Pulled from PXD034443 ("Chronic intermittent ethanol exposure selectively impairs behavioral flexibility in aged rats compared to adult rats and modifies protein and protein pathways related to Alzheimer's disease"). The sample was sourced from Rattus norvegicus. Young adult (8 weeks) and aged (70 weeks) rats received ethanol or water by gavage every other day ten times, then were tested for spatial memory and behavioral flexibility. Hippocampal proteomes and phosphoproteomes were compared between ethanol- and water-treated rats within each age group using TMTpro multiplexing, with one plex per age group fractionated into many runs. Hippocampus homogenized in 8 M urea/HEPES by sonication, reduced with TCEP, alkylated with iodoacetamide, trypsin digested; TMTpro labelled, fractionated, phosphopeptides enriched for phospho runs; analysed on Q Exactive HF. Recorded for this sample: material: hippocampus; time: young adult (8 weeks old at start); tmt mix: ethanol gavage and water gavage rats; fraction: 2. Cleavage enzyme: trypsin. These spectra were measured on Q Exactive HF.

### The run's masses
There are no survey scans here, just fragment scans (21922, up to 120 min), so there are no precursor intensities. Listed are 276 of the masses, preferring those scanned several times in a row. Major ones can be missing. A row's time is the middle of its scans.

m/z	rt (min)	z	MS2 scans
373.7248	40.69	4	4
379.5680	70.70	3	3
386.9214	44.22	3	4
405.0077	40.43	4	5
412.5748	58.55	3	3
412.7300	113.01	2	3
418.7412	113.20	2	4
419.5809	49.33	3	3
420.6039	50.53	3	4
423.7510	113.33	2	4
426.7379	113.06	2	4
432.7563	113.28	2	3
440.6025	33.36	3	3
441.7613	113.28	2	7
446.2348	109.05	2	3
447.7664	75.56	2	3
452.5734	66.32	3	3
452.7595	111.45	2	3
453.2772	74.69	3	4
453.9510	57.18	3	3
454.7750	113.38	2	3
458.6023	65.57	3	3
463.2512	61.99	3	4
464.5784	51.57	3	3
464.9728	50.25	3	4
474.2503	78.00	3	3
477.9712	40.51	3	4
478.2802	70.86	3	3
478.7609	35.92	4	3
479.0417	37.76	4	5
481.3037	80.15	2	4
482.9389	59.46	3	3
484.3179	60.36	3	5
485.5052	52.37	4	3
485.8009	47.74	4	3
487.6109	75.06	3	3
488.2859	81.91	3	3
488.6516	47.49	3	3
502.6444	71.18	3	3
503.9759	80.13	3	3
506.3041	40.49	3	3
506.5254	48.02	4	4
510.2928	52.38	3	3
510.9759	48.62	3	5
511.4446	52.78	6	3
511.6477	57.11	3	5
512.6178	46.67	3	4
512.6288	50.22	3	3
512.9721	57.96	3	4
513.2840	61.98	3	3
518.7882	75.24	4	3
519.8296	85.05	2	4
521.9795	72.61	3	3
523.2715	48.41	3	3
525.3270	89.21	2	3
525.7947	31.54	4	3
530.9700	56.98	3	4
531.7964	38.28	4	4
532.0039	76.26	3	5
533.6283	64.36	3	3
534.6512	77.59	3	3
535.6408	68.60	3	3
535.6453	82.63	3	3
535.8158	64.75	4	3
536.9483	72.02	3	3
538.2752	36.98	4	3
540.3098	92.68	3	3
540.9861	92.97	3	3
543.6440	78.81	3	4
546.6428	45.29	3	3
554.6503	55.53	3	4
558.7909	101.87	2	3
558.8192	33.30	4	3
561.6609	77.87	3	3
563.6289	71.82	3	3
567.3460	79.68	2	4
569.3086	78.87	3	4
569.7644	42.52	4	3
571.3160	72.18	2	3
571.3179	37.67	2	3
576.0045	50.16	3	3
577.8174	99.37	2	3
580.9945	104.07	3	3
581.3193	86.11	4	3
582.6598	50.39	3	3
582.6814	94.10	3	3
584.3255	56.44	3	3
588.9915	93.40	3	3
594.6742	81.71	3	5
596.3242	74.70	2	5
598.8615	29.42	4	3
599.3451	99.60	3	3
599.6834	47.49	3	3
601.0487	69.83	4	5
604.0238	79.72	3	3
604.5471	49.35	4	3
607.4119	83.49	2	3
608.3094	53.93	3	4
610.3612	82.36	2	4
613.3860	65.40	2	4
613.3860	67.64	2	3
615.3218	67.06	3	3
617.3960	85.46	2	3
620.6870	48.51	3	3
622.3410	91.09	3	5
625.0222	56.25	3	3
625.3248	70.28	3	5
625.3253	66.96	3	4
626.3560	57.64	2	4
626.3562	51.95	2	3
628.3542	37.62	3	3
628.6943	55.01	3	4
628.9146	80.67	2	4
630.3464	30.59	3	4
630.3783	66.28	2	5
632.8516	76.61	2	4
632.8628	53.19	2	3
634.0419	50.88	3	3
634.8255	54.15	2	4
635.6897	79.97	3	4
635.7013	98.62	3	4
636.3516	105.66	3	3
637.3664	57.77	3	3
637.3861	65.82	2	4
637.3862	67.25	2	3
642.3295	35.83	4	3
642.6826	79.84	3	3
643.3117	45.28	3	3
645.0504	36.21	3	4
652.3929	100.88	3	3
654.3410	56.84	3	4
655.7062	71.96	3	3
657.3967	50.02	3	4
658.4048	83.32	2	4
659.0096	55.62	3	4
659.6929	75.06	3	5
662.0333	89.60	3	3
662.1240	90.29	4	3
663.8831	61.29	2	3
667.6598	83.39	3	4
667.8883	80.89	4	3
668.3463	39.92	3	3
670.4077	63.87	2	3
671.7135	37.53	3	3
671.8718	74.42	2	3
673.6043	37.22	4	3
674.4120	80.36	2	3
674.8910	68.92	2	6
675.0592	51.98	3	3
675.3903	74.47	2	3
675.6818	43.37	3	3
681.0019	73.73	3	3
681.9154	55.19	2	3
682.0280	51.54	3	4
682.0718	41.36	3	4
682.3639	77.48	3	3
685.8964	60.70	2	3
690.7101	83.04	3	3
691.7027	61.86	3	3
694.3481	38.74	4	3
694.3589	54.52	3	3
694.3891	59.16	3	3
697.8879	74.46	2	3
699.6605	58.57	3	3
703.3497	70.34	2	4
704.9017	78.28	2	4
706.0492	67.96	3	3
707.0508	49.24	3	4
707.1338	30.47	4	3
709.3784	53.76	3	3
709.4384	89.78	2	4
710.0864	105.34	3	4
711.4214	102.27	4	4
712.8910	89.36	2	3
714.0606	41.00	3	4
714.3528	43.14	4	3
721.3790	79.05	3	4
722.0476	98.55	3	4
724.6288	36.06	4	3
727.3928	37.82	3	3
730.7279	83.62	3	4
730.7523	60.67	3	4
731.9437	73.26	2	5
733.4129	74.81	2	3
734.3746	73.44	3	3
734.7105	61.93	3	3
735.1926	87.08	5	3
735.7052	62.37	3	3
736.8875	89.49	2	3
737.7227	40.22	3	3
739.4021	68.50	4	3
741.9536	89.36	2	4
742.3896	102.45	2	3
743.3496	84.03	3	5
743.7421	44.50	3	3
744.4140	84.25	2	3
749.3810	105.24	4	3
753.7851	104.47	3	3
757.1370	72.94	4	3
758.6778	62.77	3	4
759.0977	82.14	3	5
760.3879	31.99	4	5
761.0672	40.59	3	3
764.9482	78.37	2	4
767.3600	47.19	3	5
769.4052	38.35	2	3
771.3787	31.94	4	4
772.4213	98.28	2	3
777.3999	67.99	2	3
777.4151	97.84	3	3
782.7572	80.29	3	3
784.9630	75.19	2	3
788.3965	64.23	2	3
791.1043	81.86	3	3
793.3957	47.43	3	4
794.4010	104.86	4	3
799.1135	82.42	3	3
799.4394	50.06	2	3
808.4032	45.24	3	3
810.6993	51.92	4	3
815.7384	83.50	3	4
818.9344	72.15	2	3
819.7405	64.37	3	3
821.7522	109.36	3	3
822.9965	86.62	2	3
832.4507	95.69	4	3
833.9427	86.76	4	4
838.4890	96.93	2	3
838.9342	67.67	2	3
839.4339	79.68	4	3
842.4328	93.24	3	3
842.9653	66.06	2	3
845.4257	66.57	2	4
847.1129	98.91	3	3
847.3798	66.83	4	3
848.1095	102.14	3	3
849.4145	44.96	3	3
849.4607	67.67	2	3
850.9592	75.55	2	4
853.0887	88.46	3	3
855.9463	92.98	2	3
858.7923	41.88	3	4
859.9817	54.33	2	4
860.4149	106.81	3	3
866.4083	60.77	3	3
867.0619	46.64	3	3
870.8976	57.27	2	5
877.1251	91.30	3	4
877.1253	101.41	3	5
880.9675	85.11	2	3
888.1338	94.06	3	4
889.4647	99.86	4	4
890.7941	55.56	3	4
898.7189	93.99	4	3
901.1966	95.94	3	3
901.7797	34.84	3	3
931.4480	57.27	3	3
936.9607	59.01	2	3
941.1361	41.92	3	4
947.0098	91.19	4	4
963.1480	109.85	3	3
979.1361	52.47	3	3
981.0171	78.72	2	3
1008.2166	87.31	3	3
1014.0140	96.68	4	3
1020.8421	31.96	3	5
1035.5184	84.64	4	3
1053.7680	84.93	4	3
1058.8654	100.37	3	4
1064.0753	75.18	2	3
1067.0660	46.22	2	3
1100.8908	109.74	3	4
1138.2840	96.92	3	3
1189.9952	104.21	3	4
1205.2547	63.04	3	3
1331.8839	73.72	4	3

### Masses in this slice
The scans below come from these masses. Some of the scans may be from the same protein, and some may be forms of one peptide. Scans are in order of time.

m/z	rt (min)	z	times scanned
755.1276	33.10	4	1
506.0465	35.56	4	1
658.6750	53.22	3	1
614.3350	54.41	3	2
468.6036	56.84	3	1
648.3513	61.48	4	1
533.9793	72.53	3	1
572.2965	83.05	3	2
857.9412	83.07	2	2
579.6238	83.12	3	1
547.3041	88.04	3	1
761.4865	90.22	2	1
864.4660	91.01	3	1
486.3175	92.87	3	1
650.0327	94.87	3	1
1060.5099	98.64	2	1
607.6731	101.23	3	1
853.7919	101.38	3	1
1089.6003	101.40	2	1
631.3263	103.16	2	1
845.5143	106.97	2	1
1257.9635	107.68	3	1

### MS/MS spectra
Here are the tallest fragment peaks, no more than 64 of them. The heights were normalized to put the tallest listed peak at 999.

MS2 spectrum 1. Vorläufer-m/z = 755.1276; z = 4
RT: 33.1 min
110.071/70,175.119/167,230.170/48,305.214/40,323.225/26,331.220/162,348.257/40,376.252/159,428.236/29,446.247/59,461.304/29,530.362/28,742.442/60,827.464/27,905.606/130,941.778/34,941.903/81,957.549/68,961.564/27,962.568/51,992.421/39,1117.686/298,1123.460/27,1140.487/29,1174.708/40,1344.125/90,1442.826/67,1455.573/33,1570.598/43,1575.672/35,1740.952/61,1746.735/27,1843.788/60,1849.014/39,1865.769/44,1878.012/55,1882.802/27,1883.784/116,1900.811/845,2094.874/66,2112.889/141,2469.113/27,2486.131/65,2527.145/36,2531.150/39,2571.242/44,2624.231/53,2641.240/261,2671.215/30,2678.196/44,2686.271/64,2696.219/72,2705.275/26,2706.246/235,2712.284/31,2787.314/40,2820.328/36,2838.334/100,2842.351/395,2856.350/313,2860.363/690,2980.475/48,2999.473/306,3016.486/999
What each peak is:
  175.119 y1 +R
  331.220 y2 +R
  446.247 y3 +D
  1140.487 y10
  1575.672 y15
  1746.735 y18 +GGG
  1843.788 y19 +P
  1900.811 y20 +G
  2112.889 y22 +PD
  376.252 b1 +[TMTpro]-A
  905.606 b3 +PK[TMTpro]
  1117.686 b5 +PD
  1174.708 b6 +G
  1442.826 b10
  827.464 b13^2 +PGG
  1740.952 b14 +S
  1878.012 b15 +H
  428.236 y3-H2O
  992.421 y9-NH3
  1123.460 y10-NH3
  1882.802 y20-H2O
  1883.784 y20-NH3
  941.903 y20-H2O^2
  2094.874 y22-H2O
  2624.231 y24-H2O
  348.257 a1
  530.362 PK[TMTpro] internal
  742.442 PK[TMTpro]PD internal
  110.071 immonium H
  305.214 cleaved tag
Proposed peptide: [TMTpro]-APK[TMTpro]PDGPGGGPGGSHMGGNYGDDRR (99%)
From: RNA-binding protein FUS (Fus, F7FDP3)

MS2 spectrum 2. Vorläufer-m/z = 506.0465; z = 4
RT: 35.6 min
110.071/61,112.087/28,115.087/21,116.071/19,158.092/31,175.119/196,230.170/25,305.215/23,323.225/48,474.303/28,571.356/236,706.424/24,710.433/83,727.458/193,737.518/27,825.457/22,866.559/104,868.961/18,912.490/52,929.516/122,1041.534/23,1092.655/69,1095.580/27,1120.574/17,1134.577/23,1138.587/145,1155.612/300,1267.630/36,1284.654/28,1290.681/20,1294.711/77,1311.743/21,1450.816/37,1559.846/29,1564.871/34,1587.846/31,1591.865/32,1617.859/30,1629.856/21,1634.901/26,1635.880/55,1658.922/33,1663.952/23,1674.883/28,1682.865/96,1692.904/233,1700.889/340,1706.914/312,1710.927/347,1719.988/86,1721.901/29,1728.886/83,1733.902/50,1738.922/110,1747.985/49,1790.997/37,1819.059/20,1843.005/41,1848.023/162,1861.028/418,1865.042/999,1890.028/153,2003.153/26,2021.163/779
What each peak is:
  175.119 y1 +R
  474.303 y4 +SLV
  571.356 y5 +P
  727.458 y6 +R
  929.516 y8 +SD
  1155.612 y10 +PE
  1284.654 y11 +E
  737.518 b1 +[TMTpro]-K[TMTpro]
  866.559 b2 +E
  1092.655 b4 +PE
  1294.711 b6 +SD
  1450.816 b7 +R
  1634.901 b9 +PS
  1747.985 b10 +L
  158.092 y1-NH3
  710.433 y6-NH3
  825.457 y7-NH3
  912.490 y8-NH3
  1041.534 y9-NH3
  1138.587 y10-NH3
  1267.630 y11-NH3
  1719.988 a10
  2021.163 parent
  112.087 immonium R-NH3
  305.215 cleaved tag
Proposed peptide: [TMTpro]-K[TMTpro]EPESDRPSLVR (99%)
From: Eukaryotic translation initiation factor 4E nuclear import factor 1 (Eif4enif1, A0A8I6A9M0)

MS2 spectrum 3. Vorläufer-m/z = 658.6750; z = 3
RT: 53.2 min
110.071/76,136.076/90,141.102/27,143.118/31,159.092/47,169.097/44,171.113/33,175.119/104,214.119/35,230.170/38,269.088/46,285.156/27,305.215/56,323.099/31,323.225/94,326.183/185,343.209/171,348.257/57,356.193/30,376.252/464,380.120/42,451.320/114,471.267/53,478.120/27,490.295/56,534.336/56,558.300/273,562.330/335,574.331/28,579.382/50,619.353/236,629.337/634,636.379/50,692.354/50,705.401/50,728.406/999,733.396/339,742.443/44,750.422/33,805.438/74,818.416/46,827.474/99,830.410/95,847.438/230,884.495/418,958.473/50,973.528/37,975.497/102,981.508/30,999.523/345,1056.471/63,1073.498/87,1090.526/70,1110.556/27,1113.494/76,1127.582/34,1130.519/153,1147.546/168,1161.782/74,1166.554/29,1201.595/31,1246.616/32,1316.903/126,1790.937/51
What each peak is:
  175.119 y1 +R
  343.209 y3 +PA
  471.267 y4 +Q
  558.300 y5 +S
  629.337 y6 +A
  728.406 y7 +V
  827.474 y8 +V
  884.495 y9 +G
  999.523 y10 +D
  1127.582 y11 +Q
  376.252 b1 +[TMTpro]-A
  562.330 b2 +W
  619.353 b3 +G
  733.396 b4 +N
  847.438 b5 +N
  975.497 b6 +Q
  1090.526 b7 +D
  1147.546 b8 +G
  1246.616 b9 +V
  326.183 y3-NH3
  356.193 y7-NH3^2
  981.508 y10-H2O
  1110.556 y11-NH3
  830.410 b5-NH3
  958.473 b6-NH3
  1073.498 b7-NH3
  1130.519 b8-NH3
  348.257 a1
  534.336 a2
  705.401 a4
  141.102 PA-CO internal
  143.118 VA-CO internal
  169.097 PA internal
  171.113 VA internal
  159.092 immonium W
  305.215 cleaved tag
Proposed peptide: [TMTpro]-AWGNNQDGVVASQPAR (99%)
From: Synaptosomal-associated protein 25 (Snap25, P60881)

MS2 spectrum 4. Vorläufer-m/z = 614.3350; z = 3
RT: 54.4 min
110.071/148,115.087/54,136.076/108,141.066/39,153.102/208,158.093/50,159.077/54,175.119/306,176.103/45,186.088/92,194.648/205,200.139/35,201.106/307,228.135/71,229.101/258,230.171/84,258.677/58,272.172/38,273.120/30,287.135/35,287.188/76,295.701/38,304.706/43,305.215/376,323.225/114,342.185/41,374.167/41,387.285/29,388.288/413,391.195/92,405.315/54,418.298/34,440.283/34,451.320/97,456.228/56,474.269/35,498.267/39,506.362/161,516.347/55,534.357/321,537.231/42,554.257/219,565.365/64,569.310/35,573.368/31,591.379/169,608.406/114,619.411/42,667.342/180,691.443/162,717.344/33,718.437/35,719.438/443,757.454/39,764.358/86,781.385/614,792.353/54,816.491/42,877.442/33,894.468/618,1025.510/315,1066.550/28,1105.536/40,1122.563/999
What each peak is:
  175.119 y1 +R
  391.195 y3 +TD
  554.257 y4 +Y
  667.342 y5 +L
  781.385 y6 +N
  894.468 y7 +I
  1025.510 y8 +M
  1122.563 y9 +P
  534.357 b2 +K[TMTpro]T
  591.379 b3 +G
  719.438 b4 +Q
  816.491 b5 +P
  474.269 b6^2 +M
  158.093 y1-NH3
  273.120 y2-NH3
  374.167 y3-NH3
  537.231 y4-NH3
  764.358 y6-NH3
  877.442 y7-NH3
  1105.536 y9-NH3
  516.347 b2-H2O
  258.677 b2-H2O^2
  573.368 b3-H2O
  287.188 b3-H2O^2
  405.315 a1
  506.362 a2
  691.443 a4
  141.066 TG-H2O internal
  159.077 TG internal
  186.088 GQ internal
  200.139 IN-CO internal
  201.106 PM-CO internal
  228.135 IN internal
  229.101 PM internal
  287.135 TGQ internal
  342.185 PMI internal
  456.228 PMIN internal
  569.310 PMINL internal
  136.076 immonium Y
  305.215 cleaved tag
Proposed peptide: K[TMTpro]TGQPMINLYTDR (75%); [TMTpro]-KTGQPMINLYTDR (20%)
The peaks do not settle the modification site.
From: RNA-binding protein FUS (Fus, F7FDP3)

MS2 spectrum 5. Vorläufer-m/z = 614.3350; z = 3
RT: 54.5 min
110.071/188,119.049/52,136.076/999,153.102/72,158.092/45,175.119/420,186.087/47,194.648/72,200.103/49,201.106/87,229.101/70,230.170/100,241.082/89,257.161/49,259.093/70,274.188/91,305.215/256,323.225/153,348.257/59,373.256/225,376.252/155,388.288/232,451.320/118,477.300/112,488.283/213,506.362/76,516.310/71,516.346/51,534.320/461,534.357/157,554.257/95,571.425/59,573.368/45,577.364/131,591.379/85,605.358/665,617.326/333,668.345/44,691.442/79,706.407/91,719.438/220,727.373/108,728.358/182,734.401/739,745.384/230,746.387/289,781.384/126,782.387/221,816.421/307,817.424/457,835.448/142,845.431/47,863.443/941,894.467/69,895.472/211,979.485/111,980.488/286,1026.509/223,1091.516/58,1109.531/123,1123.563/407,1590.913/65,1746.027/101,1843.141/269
What each peak is:
  175.119 y1 +R
  554.257 y4 +YTD
  781.384 y6 +NL
  894.467 y7 +I
  534.357 b2 +K[TMTpro]T
  591.379 b3 +G
  719.438 b4 +Q
  158.092 y1-NH3
  516.346 b2-H2O
  573.368 b3-H2O
  506.362 a2
  691.442 a4
  136.076 immonium Y
  305.215 cleaved tag
Proposed peptide: K[TMTpro]TGQPMINLYTDR (90%)
From: RNA-binding protein FUS (Fus, F7FDP3)

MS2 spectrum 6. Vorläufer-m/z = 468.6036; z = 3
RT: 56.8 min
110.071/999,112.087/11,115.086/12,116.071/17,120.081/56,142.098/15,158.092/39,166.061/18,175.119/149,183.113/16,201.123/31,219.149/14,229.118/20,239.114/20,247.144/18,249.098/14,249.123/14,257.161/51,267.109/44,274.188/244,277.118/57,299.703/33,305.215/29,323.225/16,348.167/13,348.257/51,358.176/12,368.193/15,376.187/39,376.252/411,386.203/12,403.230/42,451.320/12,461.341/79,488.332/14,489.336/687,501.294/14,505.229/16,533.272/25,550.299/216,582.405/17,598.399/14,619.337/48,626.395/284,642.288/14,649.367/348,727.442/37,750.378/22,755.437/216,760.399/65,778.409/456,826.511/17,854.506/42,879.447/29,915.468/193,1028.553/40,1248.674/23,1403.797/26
What each peak is:
  175.119 y1 +R
  274.188 y2 +V
  403.230 y3 +E
  550.299 y4 +F
  649.367 y5 +V
  778.409 y6 +E
  915.468 y7 +H
  1028.553 y8 +I
  376.252 b1 +[TMTpro]-A
  489.336 b2 +I
  626.395 b3 +H
  755.437 b4 +E
  854.506 b5 +V
  501.294 b6^2 +F
  158.092 y1-NH3
  257.161 y2-NH3
  386.203 y3-NH3
  533.272 y4-NH3
  760.399 y6-H2O
  348.257 a1
  461.341 a2
  598.399 a3
  727.442 a4
  826.511 a5
  1403.797 parent
  201.123 EV-CO internal
  219.149 VF-CO internal
  229.118 EV internal
  239.114 HE-CO internal
  247.144 VF internal
  249.098 HE-H2O internal
  249.123 FE-CO internal
  267.109 HE internal
  277.118 FE internal
  358.176 EVF-H2O internal
  376.187 EVF internal
  505.229 EVFE internal
  110.071 immonium H
  112.087 immonium R-NH3
  120.081 immonium F
  305.215 cleaved tag
Proposed peptide: [TMTpro]-AIHEVFEVR (99%)
From: Ras-related GTP-binding protein (Rragd, A0A9K3Y831)

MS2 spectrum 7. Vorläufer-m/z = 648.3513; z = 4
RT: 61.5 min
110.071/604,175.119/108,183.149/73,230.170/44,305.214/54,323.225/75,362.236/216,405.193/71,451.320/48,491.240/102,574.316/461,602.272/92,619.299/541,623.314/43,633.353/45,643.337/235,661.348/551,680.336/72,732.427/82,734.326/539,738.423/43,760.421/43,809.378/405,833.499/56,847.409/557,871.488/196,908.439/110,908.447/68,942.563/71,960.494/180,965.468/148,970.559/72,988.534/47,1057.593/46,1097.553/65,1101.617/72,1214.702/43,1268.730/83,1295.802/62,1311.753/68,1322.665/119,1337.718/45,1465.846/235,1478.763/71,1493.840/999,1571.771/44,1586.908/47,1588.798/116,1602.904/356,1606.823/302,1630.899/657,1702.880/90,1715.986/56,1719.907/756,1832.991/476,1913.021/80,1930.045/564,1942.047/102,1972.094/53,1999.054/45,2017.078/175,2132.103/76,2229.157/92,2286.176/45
What each peak is:
  175.119 y1 +R
  491.240 y4 +GQM
  619.299 y5 +Q
  734.326 y6 +D
  847.409 y7 +I
  960.494 y8 +L
  1097.553 y9 +H
  1322.665 y11 +PQ
  1478.763 y12 +R
  1606.823 y13 +Q
  1719.907 y14 +L
  1832.991 y15 +L
  1930.045 y16 +P
  2017.078 y17 +S
  2132.103 y18 +D
  2229.157 y19 +P
  362.236 b1 +[TMTpro]-G
  574.316 b3 +PD
  661.348 b4 +S
  871.488 b6 +PL
  1268.730 b9 +LQR
  1493.840 b11 +PQ
  1630.899 b12 +H
  1972.094 b15 +LID
  602.272 y5-NH3
  1702.880 y14-NH3
  1913.021 y16-NH3
  1999.054 y17-H2O
  643.337 b4-H2O
  738.423 b11-H2O^2
  633.353 a4
  1465.846 a11
  1602.904 a12
  110.071 immonium H
  305.214 cleaved tag
Proposed peptide: [TMTpro]-GPDSPLLQRPQHLIDQGQMR (99%)
From: ARFGEF family member 3 (Arfgef3, A0A8I5ZMK5)

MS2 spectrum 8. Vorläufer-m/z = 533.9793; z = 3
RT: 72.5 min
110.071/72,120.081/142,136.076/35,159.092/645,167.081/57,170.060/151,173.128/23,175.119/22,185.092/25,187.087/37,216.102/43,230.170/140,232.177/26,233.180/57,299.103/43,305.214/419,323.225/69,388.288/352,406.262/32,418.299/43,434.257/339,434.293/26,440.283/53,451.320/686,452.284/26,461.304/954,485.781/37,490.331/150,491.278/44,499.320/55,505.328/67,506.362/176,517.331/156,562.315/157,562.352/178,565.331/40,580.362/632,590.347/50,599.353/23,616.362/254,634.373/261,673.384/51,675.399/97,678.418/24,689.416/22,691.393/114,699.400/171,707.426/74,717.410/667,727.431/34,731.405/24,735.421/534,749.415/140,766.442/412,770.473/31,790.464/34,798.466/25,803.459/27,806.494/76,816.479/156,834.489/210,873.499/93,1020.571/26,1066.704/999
What each peak is:
  451.320 y1 +K[TMTpro]
  580.362 y2 +E
  766.442 y3 +W
  434.257 b1 +[TMTpro]-E
  634.373 b3 +VT
  735.421 b4 +T
  834.489 b5 +V
  1020.571 b6 +W
  434.293 y1-NH3
  562.352 y2-H2O
  749.415 y3-NH3
  616.362 b3-H2O
  717.410 b4-H2O
  816.479 b5-H2O
  406.262 a1
  505.328 a2
  707.426 a4
  806.494 a5
  159.092 immonium W
  305.214 cleaved tag
Proposed peptide: [TMTpro]-EVTTVWEK[TMTpro] (99%)
From: TBC1 domain family member 1 (Tbc1d1, A0A8I5ZMX5)

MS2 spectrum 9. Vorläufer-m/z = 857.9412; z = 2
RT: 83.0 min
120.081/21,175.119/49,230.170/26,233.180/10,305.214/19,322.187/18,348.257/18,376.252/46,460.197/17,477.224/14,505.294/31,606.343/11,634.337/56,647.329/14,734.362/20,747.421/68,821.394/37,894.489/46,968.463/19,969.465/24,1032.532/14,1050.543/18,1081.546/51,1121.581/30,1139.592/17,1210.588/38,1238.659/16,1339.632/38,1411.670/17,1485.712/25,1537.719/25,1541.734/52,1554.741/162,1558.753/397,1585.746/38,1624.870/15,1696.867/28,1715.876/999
What each peak is:
  175.119 y1 +R
  477.224 y4 +C[Carbamidomethyl]AA
  647.329 y6 +AV
  734.362 y7 +S
  821.394 y8 +S
  968.463 y9 +F
  1081.546 y10 +L
  1210.588 y11 +E
  1339.632 y12 +E
  376.252 b1 +[TMTpro]-A
  505.294 b2 +E
  634.337 b3 +E
  747.421 b4 +L
  894.489 b5 +F
  1139.592 b8 +SSA
  1238.659 b9 +V
  460.197 y4-NH3
  1050.543 b7-H2O
  1121.581 b8-H2O
  348.257 a1
  606.343 a3
  120.081 immonium F
  305.214 cleaved tag
Proposed peptide: [TMTpro]-AEELFSSAVC[Carbamidomethyl]AAR (99%)
From: Chronophin (Pdxp, Q8VD52)

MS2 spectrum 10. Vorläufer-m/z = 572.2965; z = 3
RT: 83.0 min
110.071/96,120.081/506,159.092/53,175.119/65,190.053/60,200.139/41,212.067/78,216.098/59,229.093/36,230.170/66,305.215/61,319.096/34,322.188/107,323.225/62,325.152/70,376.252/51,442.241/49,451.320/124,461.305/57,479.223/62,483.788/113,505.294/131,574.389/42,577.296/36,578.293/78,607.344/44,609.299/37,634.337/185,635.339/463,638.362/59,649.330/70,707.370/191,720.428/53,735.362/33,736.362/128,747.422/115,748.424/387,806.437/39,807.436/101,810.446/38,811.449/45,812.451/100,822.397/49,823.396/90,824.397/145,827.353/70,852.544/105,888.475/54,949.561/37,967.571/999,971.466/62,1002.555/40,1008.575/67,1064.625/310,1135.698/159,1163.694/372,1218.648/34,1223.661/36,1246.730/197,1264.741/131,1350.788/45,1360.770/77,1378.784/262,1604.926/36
The same neutral mass as scan 9, at another charge and at about the same time. Recurring here: that scan's b1, b2, b3, b4 and y1.
What each peak is:
  175.119 y1 +R
  376.252 b1 +[TMTpro]-A
  505.294 b2 +E
  634.337 b3 +E
  747.422 b4 +L
  120.081 immonium F
  305.215 cleaved tag
Proposed peptide: [TMTpro]-AEELFSSAVC[Carbamidomethyl]AAR (90%)
From: Chronophin (Pdxp, Q8VD52)

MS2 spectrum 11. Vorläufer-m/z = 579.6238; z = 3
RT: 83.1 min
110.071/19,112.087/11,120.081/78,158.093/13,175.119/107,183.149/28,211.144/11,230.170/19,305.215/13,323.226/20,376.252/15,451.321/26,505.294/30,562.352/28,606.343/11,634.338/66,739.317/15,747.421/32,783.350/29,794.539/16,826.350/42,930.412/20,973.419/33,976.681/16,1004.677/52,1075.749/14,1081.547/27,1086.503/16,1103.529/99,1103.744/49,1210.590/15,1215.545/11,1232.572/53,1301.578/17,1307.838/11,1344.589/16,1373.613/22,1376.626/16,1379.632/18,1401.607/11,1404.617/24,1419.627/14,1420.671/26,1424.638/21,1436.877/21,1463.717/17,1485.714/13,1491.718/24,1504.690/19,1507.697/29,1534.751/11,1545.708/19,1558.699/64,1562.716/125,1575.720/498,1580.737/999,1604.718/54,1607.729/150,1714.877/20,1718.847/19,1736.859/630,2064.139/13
What each peak is: -
Proposed peptide: none found

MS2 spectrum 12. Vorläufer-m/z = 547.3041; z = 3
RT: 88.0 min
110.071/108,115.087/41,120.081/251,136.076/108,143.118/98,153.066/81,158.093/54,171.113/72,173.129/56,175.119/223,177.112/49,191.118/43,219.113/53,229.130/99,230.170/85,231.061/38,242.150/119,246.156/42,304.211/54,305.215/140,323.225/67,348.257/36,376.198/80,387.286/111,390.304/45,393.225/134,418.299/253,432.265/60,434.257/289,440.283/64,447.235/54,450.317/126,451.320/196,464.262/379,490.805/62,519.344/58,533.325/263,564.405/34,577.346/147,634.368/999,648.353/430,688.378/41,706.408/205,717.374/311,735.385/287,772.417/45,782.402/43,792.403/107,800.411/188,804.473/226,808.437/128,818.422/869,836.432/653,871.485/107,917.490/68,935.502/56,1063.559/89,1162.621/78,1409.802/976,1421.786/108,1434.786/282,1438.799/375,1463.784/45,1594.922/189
What each peak is:
  175.119 y1 +R
  246.156 y2 +A
  393.225 y3 +F
  464.262 y4 +A
  577.346 y5 +I
  634.368 y6 +G
  804.473 y8 +VA
  418.299 b1 +[TMTpro]-L
  533.325 b2 +D
  648.353 b3 +D
  735.385 b4 +S
  836.432 b5 +T
  935.502 b6 +V
  1063.559 b8 +AG
  158.093 y1-NH3
  229.130 y2-NH3
  376.198 y3-NH3
  447.235 y4-NH3
  688.378 y7-NH3
  717.374 b4-H2O
  818.422 b5-H2O
  917.490 b6-H2O
  390.304 a1
  808.437 a5
  143.118 VA-CO internal
  171.113 VA internal
  191.118 AF-CO internal
  219.113 AF internal
  231.061 DD internal
  242.150 AGI internal
  120.081 immonium F
  305.215 cleaved tag
Proposed peptide: [TMTpro]-LDDSTVAGIAFAR (99%)
From: ARFGEF family member 3 (Arfgef3, A0A8I5ZMK5)

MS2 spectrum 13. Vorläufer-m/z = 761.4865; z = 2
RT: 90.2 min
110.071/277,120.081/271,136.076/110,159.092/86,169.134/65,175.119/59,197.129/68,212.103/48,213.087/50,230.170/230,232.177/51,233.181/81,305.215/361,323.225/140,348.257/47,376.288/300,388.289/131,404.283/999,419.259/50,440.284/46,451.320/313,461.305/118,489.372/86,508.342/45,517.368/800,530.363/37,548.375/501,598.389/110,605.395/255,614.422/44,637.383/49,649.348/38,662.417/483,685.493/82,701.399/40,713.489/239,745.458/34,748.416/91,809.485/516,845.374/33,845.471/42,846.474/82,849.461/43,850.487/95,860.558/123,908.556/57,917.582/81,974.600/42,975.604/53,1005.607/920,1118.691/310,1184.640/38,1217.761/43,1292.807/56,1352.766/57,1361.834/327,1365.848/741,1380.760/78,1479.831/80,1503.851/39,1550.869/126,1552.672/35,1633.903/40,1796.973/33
What each peak is:
  451.320 y1 +K[TMTpro]
  548.375 y2 +P
  605.395 y3 +G
  662.417 y4 +G
  809.485 y5 +F
  908.556 y6 +V
  1005.607 y7 +P
  1118.691 y8 +L
  404.283 b1 +[TMTpro]-V
  517.368 b2 +L
  614.422 b3 +P
  713.489 b4 +V
  860.558 b5 +F
  917.582 b6 +G
  974.600 b7 +G
  530.363 y2-H2O
  376.288 a1
  489.372 a2
  685.493 a4
  169.134 PV-CO internal
  197.129 PV internal
  212.103 GGP internal
  120.081 immonium F
  305.215 cleaved tag
Proposed peptide: [TMTpro]-VLPVFGGPK[TMTpro] (99%)
From: SR-related and CTD-associated factor 8 (Scaf8, Q63623)

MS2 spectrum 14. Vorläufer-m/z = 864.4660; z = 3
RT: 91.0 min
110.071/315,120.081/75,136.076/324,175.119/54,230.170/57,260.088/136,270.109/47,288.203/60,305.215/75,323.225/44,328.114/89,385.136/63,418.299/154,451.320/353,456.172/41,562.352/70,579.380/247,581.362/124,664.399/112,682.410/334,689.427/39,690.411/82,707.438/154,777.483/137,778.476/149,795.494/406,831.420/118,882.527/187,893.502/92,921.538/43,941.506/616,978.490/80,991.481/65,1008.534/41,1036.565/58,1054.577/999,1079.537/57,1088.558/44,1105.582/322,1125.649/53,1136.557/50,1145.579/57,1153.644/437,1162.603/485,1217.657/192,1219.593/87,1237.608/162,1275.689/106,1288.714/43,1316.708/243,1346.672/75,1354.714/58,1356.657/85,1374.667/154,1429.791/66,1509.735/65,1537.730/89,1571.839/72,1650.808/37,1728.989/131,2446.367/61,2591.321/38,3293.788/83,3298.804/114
What each peak is:
  451.320 y1 +K[TMTpro]
  579.380 y2 +Q
  707.438 y3 +Q
  778.476 y4 +A
  893.502 y5 +D
  1008.534 y6 +D
  1105.582 y7 +P
  1162.603 y8 +G
  1275.689 y9 +I
  418.299 b1 +[TMTpro]-I
  581.362 b2 +Y
  682.410 b3 +T
  795.494 b4 +I
  882.527 b5 +S
  1054.577 b7 +GD
  1153.644 b8 +V
  1316.708 b9 +Y
  1429.791 b10 +I
  562.352 y2-NH3
  689.427 y3-H2O
  690.411 y3-NH3
  1088.558 y7-NH3
  1145.579 y8-NH3
  664.399 b3-H2O
  777.483 b4-H2O
  921.538 b6-H2O
  1036.565 b7-H2O
  1125.649 a8
  1288.714 a9
  260.088 SGD internal
  270.109 GPD internal
  328.114 PDD internal
  385.136 GPDD internal
  136.076 immonium Y
  305.215 cleaved tag
Proposed peptide: [TMTpro]-IYTISGDVYIGPDDAQQK[TMTpro] (99%)
From: Pirin (Pir, Q5M827)

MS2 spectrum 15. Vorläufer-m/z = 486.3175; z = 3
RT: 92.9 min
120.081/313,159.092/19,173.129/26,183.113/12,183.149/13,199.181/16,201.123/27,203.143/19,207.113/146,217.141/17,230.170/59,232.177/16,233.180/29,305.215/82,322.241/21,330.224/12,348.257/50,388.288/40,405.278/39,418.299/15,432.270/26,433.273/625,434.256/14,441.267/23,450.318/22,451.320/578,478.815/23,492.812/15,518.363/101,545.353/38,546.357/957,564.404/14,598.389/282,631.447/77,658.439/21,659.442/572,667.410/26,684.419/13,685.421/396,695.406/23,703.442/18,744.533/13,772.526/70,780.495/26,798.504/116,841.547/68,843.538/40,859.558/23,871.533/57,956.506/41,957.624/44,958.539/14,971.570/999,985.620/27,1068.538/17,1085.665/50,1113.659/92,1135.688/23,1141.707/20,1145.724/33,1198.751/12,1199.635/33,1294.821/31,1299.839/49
What each peak is:
  451.320 y1 +K[TMTpro]
  598.389 y2 +F
  685.421 y3 +S
  798.504 y4 +L
  433.273 b1 +[TMTpro]-Q
  546.357 b2 +L
  659.442 b3 +L
  772.526 b4 +L
  859.558 b5 +S
  667.410 y3-H2O
  780.495 y4-H2O
  841.547 b5-H2O
  405.278 a1
  518.363 a2
  631.447 a3
  744.533 a4
  173.129 LS-CO internal
  183.113 LS-H2O internal
  201.123 LS internal
  120.081 immonium F
  305.215 cleaved tag
Proposed peptide: [TMTpro]-QLLLSFK[TMTpro] (90%)

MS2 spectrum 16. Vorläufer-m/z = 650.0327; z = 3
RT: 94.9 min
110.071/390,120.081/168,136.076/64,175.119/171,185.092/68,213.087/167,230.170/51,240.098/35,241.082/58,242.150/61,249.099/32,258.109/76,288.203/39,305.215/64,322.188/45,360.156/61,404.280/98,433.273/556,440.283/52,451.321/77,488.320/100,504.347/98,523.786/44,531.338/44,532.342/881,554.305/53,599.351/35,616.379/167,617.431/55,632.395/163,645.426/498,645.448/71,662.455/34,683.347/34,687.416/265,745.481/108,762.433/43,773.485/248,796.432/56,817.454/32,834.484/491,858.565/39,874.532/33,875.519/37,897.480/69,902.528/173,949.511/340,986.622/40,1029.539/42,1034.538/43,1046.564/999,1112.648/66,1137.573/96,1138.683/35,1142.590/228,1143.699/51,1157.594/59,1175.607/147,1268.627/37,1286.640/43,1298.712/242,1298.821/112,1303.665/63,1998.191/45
What each peak is:
  175.119 y1 +R
  288.203 y2 +L
  488.320 y4 +SL
  616.379 y5 +Q
  687.416 y6 +A
  834.484 y7 +F
  949.511 y8 +D
  1046.564 y9 +P
  523.786 y9^2
  1175.607 y10 +E
  1303.665 y11 +Q
  433.273 b1 +[TMTpro]-Q
  532.342 b2 +V
  645.426 b3 +L
  773.485 b4 +Q
  902.528 b5 +E
  599.351 y5-NH3
  817.454 y7-NH3
  1029.539 y9-NH3
  1157.594 y10-H2O
  1286.640 y11-NH3
  504.347 a2
  617.431 a3
  874.532 a5
  185.092 PD-CO internal
  213.087 PD internal
  240.098 QE-H2O internal
  242.150 LQ internal
  258.109 QE internal
  360.156 PDF internal
  120.081 immonium F
  305.215 cleaved tag
Proposed peptide: [TMTpro]-QVLQEPDFAQSLLR (99%)
From: Frizzled-3 (Fzd3, A6K6J1)

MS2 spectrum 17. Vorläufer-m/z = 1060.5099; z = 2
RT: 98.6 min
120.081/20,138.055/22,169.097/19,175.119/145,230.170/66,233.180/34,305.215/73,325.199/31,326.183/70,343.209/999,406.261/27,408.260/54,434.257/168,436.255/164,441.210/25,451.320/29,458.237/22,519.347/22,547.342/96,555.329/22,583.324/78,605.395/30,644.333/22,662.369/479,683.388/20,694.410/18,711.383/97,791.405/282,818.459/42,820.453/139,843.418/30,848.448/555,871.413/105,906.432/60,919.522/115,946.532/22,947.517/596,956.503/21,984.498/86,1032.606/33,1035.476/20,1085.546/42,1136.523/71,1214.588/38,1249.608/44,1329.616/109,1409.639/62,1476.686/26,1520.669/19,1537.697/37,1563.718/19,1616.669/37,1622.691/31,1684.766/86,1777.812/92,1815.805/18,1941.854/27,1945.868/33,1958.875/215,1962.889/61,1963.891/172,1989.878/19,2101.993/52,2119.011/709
What each peak is:
  175.119 y1 +R
  343.209 y3 +PA
  458.237 y4 +D
  644.333 y6 +SV
  791.405 y7 +F
  906.432 y8 +D
  1035.476 y9 +E
  1136.523 y10 +T
  1249.608 y11 +I
  1409.639 y12 +C[Carbamidomethyl]
  1537.697 y13 +Q
  1684.766 y14 +F
  436.255 b1 +[TMTpro]-M
  583.324 b2 +F
  711.383 b3 +Q
  871.413 b4 +C[Carbamidomethyl]
  984.498 b5 +I
  1085.546 b6 +T
  1214.588 b7 +E
  1329.616 b8 +D
  1476.686 b9 +F
  1563.718 b10 +S
  1777.812 b12 +VD
  325.199 y3-H2O
  326.183 y3-NH3
  441.210 y4-NH3
  1520.669 y13-NH3
  408.260 a1
  555.329 a2
  683.388 a3
  843.418 a4
  956.503 a5
  169.097 PA internal
  120.081 immonium F
  305.215 cleaved tag
Proposed peptide: [TMTpro]-MFQC[Carbamidomethyl]ITEDFSVDPAR (99%)
From: Chronophin (Pdxp, Q8VD52)

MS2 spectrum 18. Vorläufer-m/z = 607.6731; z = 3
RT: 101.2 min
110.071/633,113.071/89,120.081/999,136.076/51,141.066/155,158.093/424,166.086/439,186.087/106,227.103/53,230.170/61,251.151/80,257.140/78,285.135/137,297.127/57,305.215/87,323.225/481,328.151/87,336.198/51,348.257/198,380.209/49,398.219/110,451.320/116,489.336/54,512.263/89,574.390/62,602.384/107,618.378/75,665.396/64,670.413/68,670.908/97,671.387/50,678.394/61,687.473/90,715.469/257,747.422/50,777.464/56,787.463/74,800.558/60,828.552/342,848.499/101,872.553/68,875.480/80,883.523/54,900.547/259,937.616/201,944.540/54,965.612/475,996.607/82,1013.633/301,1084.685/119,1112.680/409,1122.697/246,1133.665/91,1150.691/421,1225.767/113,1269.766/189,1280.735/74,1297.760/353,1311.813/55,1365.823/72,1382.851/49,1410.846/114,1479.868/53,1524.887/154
What each peak is:
  166.086 y1 +F
  297.127 y2 +M
  787.463 b5
  900.547 b6 +L
  1013.633 b7 +I
  1150.691 b8 +H
  1297.760 b9 +F
  1410.846 b10 +I
  1524.887 b11 +N
  883.523 b6-NH3
  996.607 b7-NH3
  1133.665 b8-NH3
  1280.735 b9-NH3
  872.553 a6
  1122.697 a8
  1269.766 a9
  1382.851 a10
  398.219 IHF internal
  512.263 HFIN internal
  110.071 immonium H
  120.081 immonium F
  305.215 cleaved tag
Proposed peptide: [TMTpro]-NAPSLLIHFINMF (99%)
From: V-type proton ATPase 116 kDa subunit a 1 (Atp6v0a1, P25286)

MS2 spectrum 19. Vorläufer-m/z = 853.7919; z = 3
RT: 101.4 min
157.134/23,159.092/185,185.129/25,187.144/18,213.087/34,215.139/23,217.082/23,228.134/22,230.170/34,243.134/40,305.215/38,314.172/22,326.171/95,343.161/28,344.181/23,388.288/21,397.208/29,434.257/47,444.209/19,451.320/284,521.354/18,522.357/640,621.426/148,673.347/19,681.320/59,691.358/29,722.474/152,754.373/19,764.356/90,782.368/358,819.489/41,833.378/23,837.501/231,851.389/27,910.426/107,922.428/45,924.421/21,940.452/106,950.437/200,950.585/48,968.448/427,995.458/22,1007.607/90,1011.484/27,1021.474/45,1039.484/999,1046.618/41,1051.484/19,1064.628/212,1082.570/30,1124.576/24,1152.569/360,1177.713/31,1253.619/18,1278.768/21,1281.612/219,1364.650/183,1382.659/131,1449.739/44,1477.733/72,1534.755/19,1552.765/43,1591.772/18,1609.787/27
What each peak is:
  451.320 y1 +K[TMTpro]
  522.357 y2 +A
  621.426 y3 +V
  722.474 y4 +T
  837.501 y5 +D
  950.585 y6 +L
  1007.607 y7 +G
  1064.628 y8 +G
  1177.713 y9 +L
  1278.768 y10 +T
  434.257 b1 +[TMTpro]-E
  681.320 b3 +SC[Carbamidomethyl]
  782.368 b4 +T
  968.448 b5 +W
  1039.484 b6 +A
  1152.569 b7 +L
  1281.612 b8 +E
  1382.659 b9 +T
  1552.765 b11 +LG
  1609.787 b12 +G
  819.489 y5-H2O
  1046.618 y8-H2O
  764.356 b4-H2O
  950.437 b5-H2O
  1021.474 b6-H2O
  1364.650 b9-H2O
  1477.733 b10-H2O
  1534.755 b11-H2O
  1591.772 b12-H2O
  754.373 a4
  940.452 a5
  1011.484 a6
  1124.576 a7
  1253.619 a8
  157.134 AL-CO internal
  185.129 AL internal
  187.144 TL-CO internal
  215.139 TL internal
  217.082 DT internal
  228.134 LGG internal
  243.134 LE internal
  314.172 ALE internal
  326.171 LET-H2O internal
  343.161 GGLD internal
  344.181 LET internal
  159.092 immonium W
  305.215 cleaved tag
Proposed peptide: [TMTpro]-ESC[Carbamidomethyl]TWALETLGGLDTVAK[TMTpro] (99%)
From: ARFGEF family member 3 (Arfgef3, A0A8I5ZMK5)

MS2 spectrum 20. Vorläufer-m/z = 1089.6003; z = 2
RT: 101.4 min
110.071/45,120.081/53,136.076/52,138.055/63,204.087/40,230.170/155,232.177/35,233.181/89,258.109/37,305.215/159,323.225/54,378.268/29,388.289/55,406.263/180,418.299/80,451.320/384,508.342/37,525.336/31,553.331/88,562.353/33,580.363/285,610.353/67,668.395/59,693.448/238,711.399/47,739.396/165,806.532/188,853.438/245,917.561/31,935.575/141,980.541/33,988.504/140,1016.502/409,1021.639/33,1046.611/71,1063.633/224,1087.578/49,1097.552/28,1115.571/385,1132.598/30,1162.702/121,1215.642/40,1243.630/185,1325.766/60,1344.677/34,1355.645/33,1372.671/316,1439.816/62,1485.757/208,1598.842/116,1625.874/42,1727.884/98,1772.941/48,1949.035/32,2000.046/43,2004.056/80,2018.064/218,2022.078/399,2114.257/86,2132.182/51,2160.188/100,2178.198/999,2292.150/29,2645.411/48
What each peak is:
  451.320 y1 +K[TMTpro]
  580.363 y2 +E
  693.448 y3 +L
  806.532 y4 +L
  935.575 y5 +E
  1063.633 y6 +Q
  1162.702 y7 +V
  1325.766 y8 +Y
  1439.816 y9 +N
  1625.874 y11 +GE
  1772.941 y12 +F
  406.263 b1 +[TMTpro]-T
  553.331 b2 +F
  610.353 b3 +G
  739.396 b4 +E
  853.438 b5 +N
  1016.502 b6 +Y
  1115.571 b7 +V
  1243.630 b8 +Q
  1372.671 b9 +E
  1485.757 b10 +L
  1598.842 b11 +L
  1727.884 b12 +E
  562.353 y2-H2O
  917.561 y5-H2O
  1046.611 y6-NH3
  711.399 y9-H2O^2
  1097.552 b7-H2O
  1355.645 b9-NH3
  378.268 a1
  525.336 a2
  988.504 a6
  1087.578 a7
  1215.642 a8
  1344.677 a9
  2178.198 parent
  258.109 QE internal
  120.081 immonium F
  136.076 immonium Y
  305.215 cleaved tag
Proposed peptide: [TMTpro]-TFGENYVQELLEK[TMTpro] (99%)
From: Pyridoxal phosphate homeostasis protein (Plpbp, A0ABK0LN13)

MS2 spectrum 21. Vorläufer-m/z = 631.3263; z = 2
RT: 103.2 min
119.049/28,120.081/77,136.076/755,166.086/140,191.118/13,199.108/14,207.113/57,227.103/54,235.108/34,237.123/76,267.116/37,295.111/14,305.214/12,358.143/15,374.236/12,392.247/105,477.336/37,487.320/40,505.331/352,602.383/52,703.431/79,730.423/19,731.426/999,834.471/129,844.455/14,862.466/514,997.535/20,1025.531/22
What each peak is:
  166.086 y1 +F
  237.123 y2 +A
  392.247 b1 +[TMTpro]-S
  505.331 b2 +L
  602.383 b3 +P
  731.426 b4 +E
  862.466 b5 +M
  1025.531 b6 +Y
  487.320 b2-H2O
  844.455 b5-H2O
  477.336 a2
  703.431 a4
  834.471 a5
  997.535 a6
  199.108 PE-CO internal
  207.113 YA-CO internal
  227.103 PE internal
  235.108 YA internal
  267.116 MY-CO internal
  295.111 MY internal
  358.143 PEM internal
  120.081 immonium F
  136.076 immonium Y
  305.214 cleaved tag
Proposed peptide: [TMTpro]-SLPEMYAF (99%)
From: Neuronal pentraxin-1 (Nptx1, P47971)

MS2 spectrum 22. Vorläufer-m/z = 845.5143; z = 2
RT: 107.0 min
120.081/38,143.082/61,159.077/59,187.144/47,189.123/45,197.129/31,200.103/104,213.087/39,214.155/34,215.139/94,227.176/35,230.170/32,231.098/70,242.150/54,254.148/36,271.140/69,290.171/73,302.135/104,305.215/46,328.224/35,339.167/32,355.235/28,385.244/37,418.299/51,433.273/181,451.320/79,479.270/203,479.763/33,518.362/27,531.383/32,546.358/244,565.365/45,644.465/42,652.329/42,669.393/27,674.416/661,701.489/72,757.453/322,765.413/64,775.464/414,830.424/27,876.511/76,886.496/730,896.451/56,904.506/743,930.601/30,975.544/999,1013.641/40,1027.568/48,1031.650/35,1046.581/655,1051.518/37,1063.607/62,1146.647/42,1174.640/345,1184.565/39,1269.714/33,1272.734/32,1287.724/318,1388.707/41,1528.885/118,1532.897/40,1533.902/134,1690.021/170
What each peak is:
  1272.734 y11
  418.299 b1 +[TMTpro]-L
  565.365 b2 +F
  876.511 b5-NH3
  1690.021 parent
  120.081 immonium F
  305.215 cleaved tag
Proposed peptide: [TMTpro]-LFIQSLEGLLPR (45%)
From: ARFGEF family member 3 (Arfgef3, A0A8I5ZMK5), if the peptide is right

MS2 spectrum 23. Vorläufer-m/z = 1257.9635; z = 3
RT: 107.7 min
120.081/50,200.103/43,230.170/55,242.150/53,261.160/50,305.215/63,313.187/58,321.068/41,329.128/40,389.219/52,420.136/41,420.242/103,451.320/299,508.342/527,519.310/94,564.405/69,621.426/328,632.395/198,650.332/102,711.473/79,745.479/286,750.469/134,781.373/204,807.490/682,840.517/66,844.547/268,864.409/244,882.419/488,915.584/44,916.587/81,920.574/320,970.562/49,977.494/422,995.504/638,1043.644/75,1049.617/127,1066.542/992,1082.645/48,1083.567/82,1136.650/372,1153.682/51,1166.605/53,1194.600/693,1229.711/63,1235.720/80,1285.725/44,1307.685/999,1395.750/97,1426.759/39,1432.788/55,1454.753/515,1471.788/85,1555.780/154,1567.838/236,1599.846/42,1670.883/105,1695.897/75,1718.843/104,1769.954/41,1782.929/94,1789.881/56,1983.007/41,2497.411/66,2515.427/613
What each peak is:
  451.320 y1 +K[TMTpro]
  508.342 y2 +G
  621.426 y3 +L
  750.469 y4 +E
  807.490 y5 +G
  920.574 y6 +L
  1049.617 y7 +E
  1136.650 y8 +S
  1235.720 y9 +V
  1395.750 y10 +C[Carbamidomethyl]
  1555.780 y11 +C[Carbamidomethyl]
  1718.843 y12 +Y
  1789.881 y13 +A
  650.332 b3 +[TMTpro]-SEE
  781.373 b4 +M
  882.419 b5 +T
  995.504 b6 +L
  1066.542 b7 +A
  1194.600 b8 +Q
  1307.685 b9 +L
  1454.753 b10 +F
  1567.838 b11 +L
  1695.897 b12 +Q
  1782.929 b13 +S
  1983.007 b15 +EA
  864.409 b5-H2O
  977.494 b6-H2O
  1166.605 a8
  1426.759 a10
  200.103 AQ internal
  242.150 QL internal
  261.160 LF internal
  313.187 LAQ internal
  321.068 C[Carbamidomethyl]C[Carbamidomethyl] internal
  389.219 QLF internal
  420.136 C[Carbamidomethyl]C[Carbamidomethyl]V internal
  120.081 immonium F
  305.215 cleaved tag
Proposed peptide: [TMTpro]-SEEMTLAQLFLQSEAAYC[Carbamidomethyl]C[Carbamidomethyl]VSELGELGK[TMTpro] (99%)
From: a variant or close relative of V-type proton ATPase 116 kDa subunit a 1 (Atp6v0a1, P25286)

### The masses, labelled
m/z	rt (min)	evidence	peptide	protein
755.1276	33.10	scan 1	[TMTpro]-APK[TMTpro]PDGPGGGPGGSHMGGNYGDDRR	Fus
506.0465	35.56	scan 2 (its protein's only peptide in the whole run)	[TMTpro]-K[TMTpro]EPESDRPSLVR	Eif4enif1 (rests on one peptide)
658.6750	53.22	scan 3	[TMTpro]-AWGNNQDGVVASQPAR	Snap25
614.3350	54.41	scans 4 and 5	K[TMTpro]TGQPMINLYTDR	Fus
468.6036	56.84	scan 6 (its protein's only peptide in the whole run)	[TMTpro]-AIHEVFEVR	Rragd (rests on one peptide)
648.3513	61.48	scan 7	[TMTpro]-GPDSPLLQRPQHLIDQGQMR	Arfgef3
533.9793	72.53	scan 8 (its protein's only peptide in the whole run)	[TMTpro]-EVTTVWEK[TMTpro]	Tbc1d1 (rests on one peptide)
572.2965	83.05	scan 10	[TMTpro]-AEELFSSAVC[Carbamidomethyl]AAR	Pdxp
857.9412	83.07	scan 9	[TMTpro]-AEELFSSAVC[Carbamidomethyl]AAR	Pdxp
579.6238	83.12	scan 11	not assigned	-
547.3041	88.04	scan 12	[TMTpro]-LDDSTVAGIAFAR	Arfgef3
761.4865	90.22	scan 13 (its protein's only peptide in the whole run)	[TMTpro]-VLPVFGGPK[TMTpro]	Scaf8 (rests on one peptide)
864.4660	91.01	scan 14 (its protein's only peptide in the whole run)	[TMTpro]-IYTISGDVYIGPDDAQQK[TMTpro]	Pir (rests on one peptide)
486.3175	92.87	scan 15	[TMTpro]-QLLLSFK[TMTpro]	-
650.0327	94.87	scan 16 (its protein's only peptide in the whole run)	[TMTpro]-QVLQEPDFAQSLLR	Fzd3 (rests on one peptide)
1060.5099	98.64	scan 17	[TMTpro]-MFQC[Carbamidomethyl]ITEDFSVDPAR	Pdxp
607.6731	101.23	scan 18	[TMTpro]-NAPSLLIHFINMF	Atp6v0a1
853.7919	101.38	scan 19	[TMTpro]-ESC[Carbamidomethyl]TWALETLGGLDTVAK[TMTpro]	Arfgef3
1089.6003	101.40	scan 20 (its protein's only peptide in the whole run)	[TMTpro]-TFGENYVQELLEK[TMTpro]	Plpbp (rests on one peptide)
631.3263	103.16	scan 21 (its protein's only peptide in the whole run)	[TMTpro]-SLPEMYAF	Nptx1 (rests on one peptide)
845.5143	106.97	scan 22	[TMTpro]-LFIQSLEGLLPR (only a guess)	Arfgef3, if the peptide is right
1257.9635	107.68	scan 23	[TMTpro]-SEEMTLAQLFLQSEAAYC[Carbamidomethyl]C[Carbamidomethyl]VSELGELGK[TMTpro]	a variant or close relative of Atp6v0a1

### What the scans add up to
- Scans 1, 4 and 5: 2 peptides of RNA-binding protein FUS (Fus, F7FDP3). These scans cover residues 309-321 and 442-466 of its 518 residues.
- Scans 7, 12 and 19: 3 peptides of ARFGEF family member 3 (Arfgef3, A0A8I5ZMK5). These scans cover residues 22-39, 846-858 and 2052-2071 of its 2171 residues. Scan 22 may belong here too.
- Scans 9, 10 and 17: 2 peptides of Chronophin (Pdxp, Q8VD52). These scans cover residues 82-94 and 214-228 of its 309 residues.
- Scans 18 and 23: 2 peptides of V-type proton ATPase 116 kDa subunit a 1 (Atp6v0a1, P25286) or of its close relatives.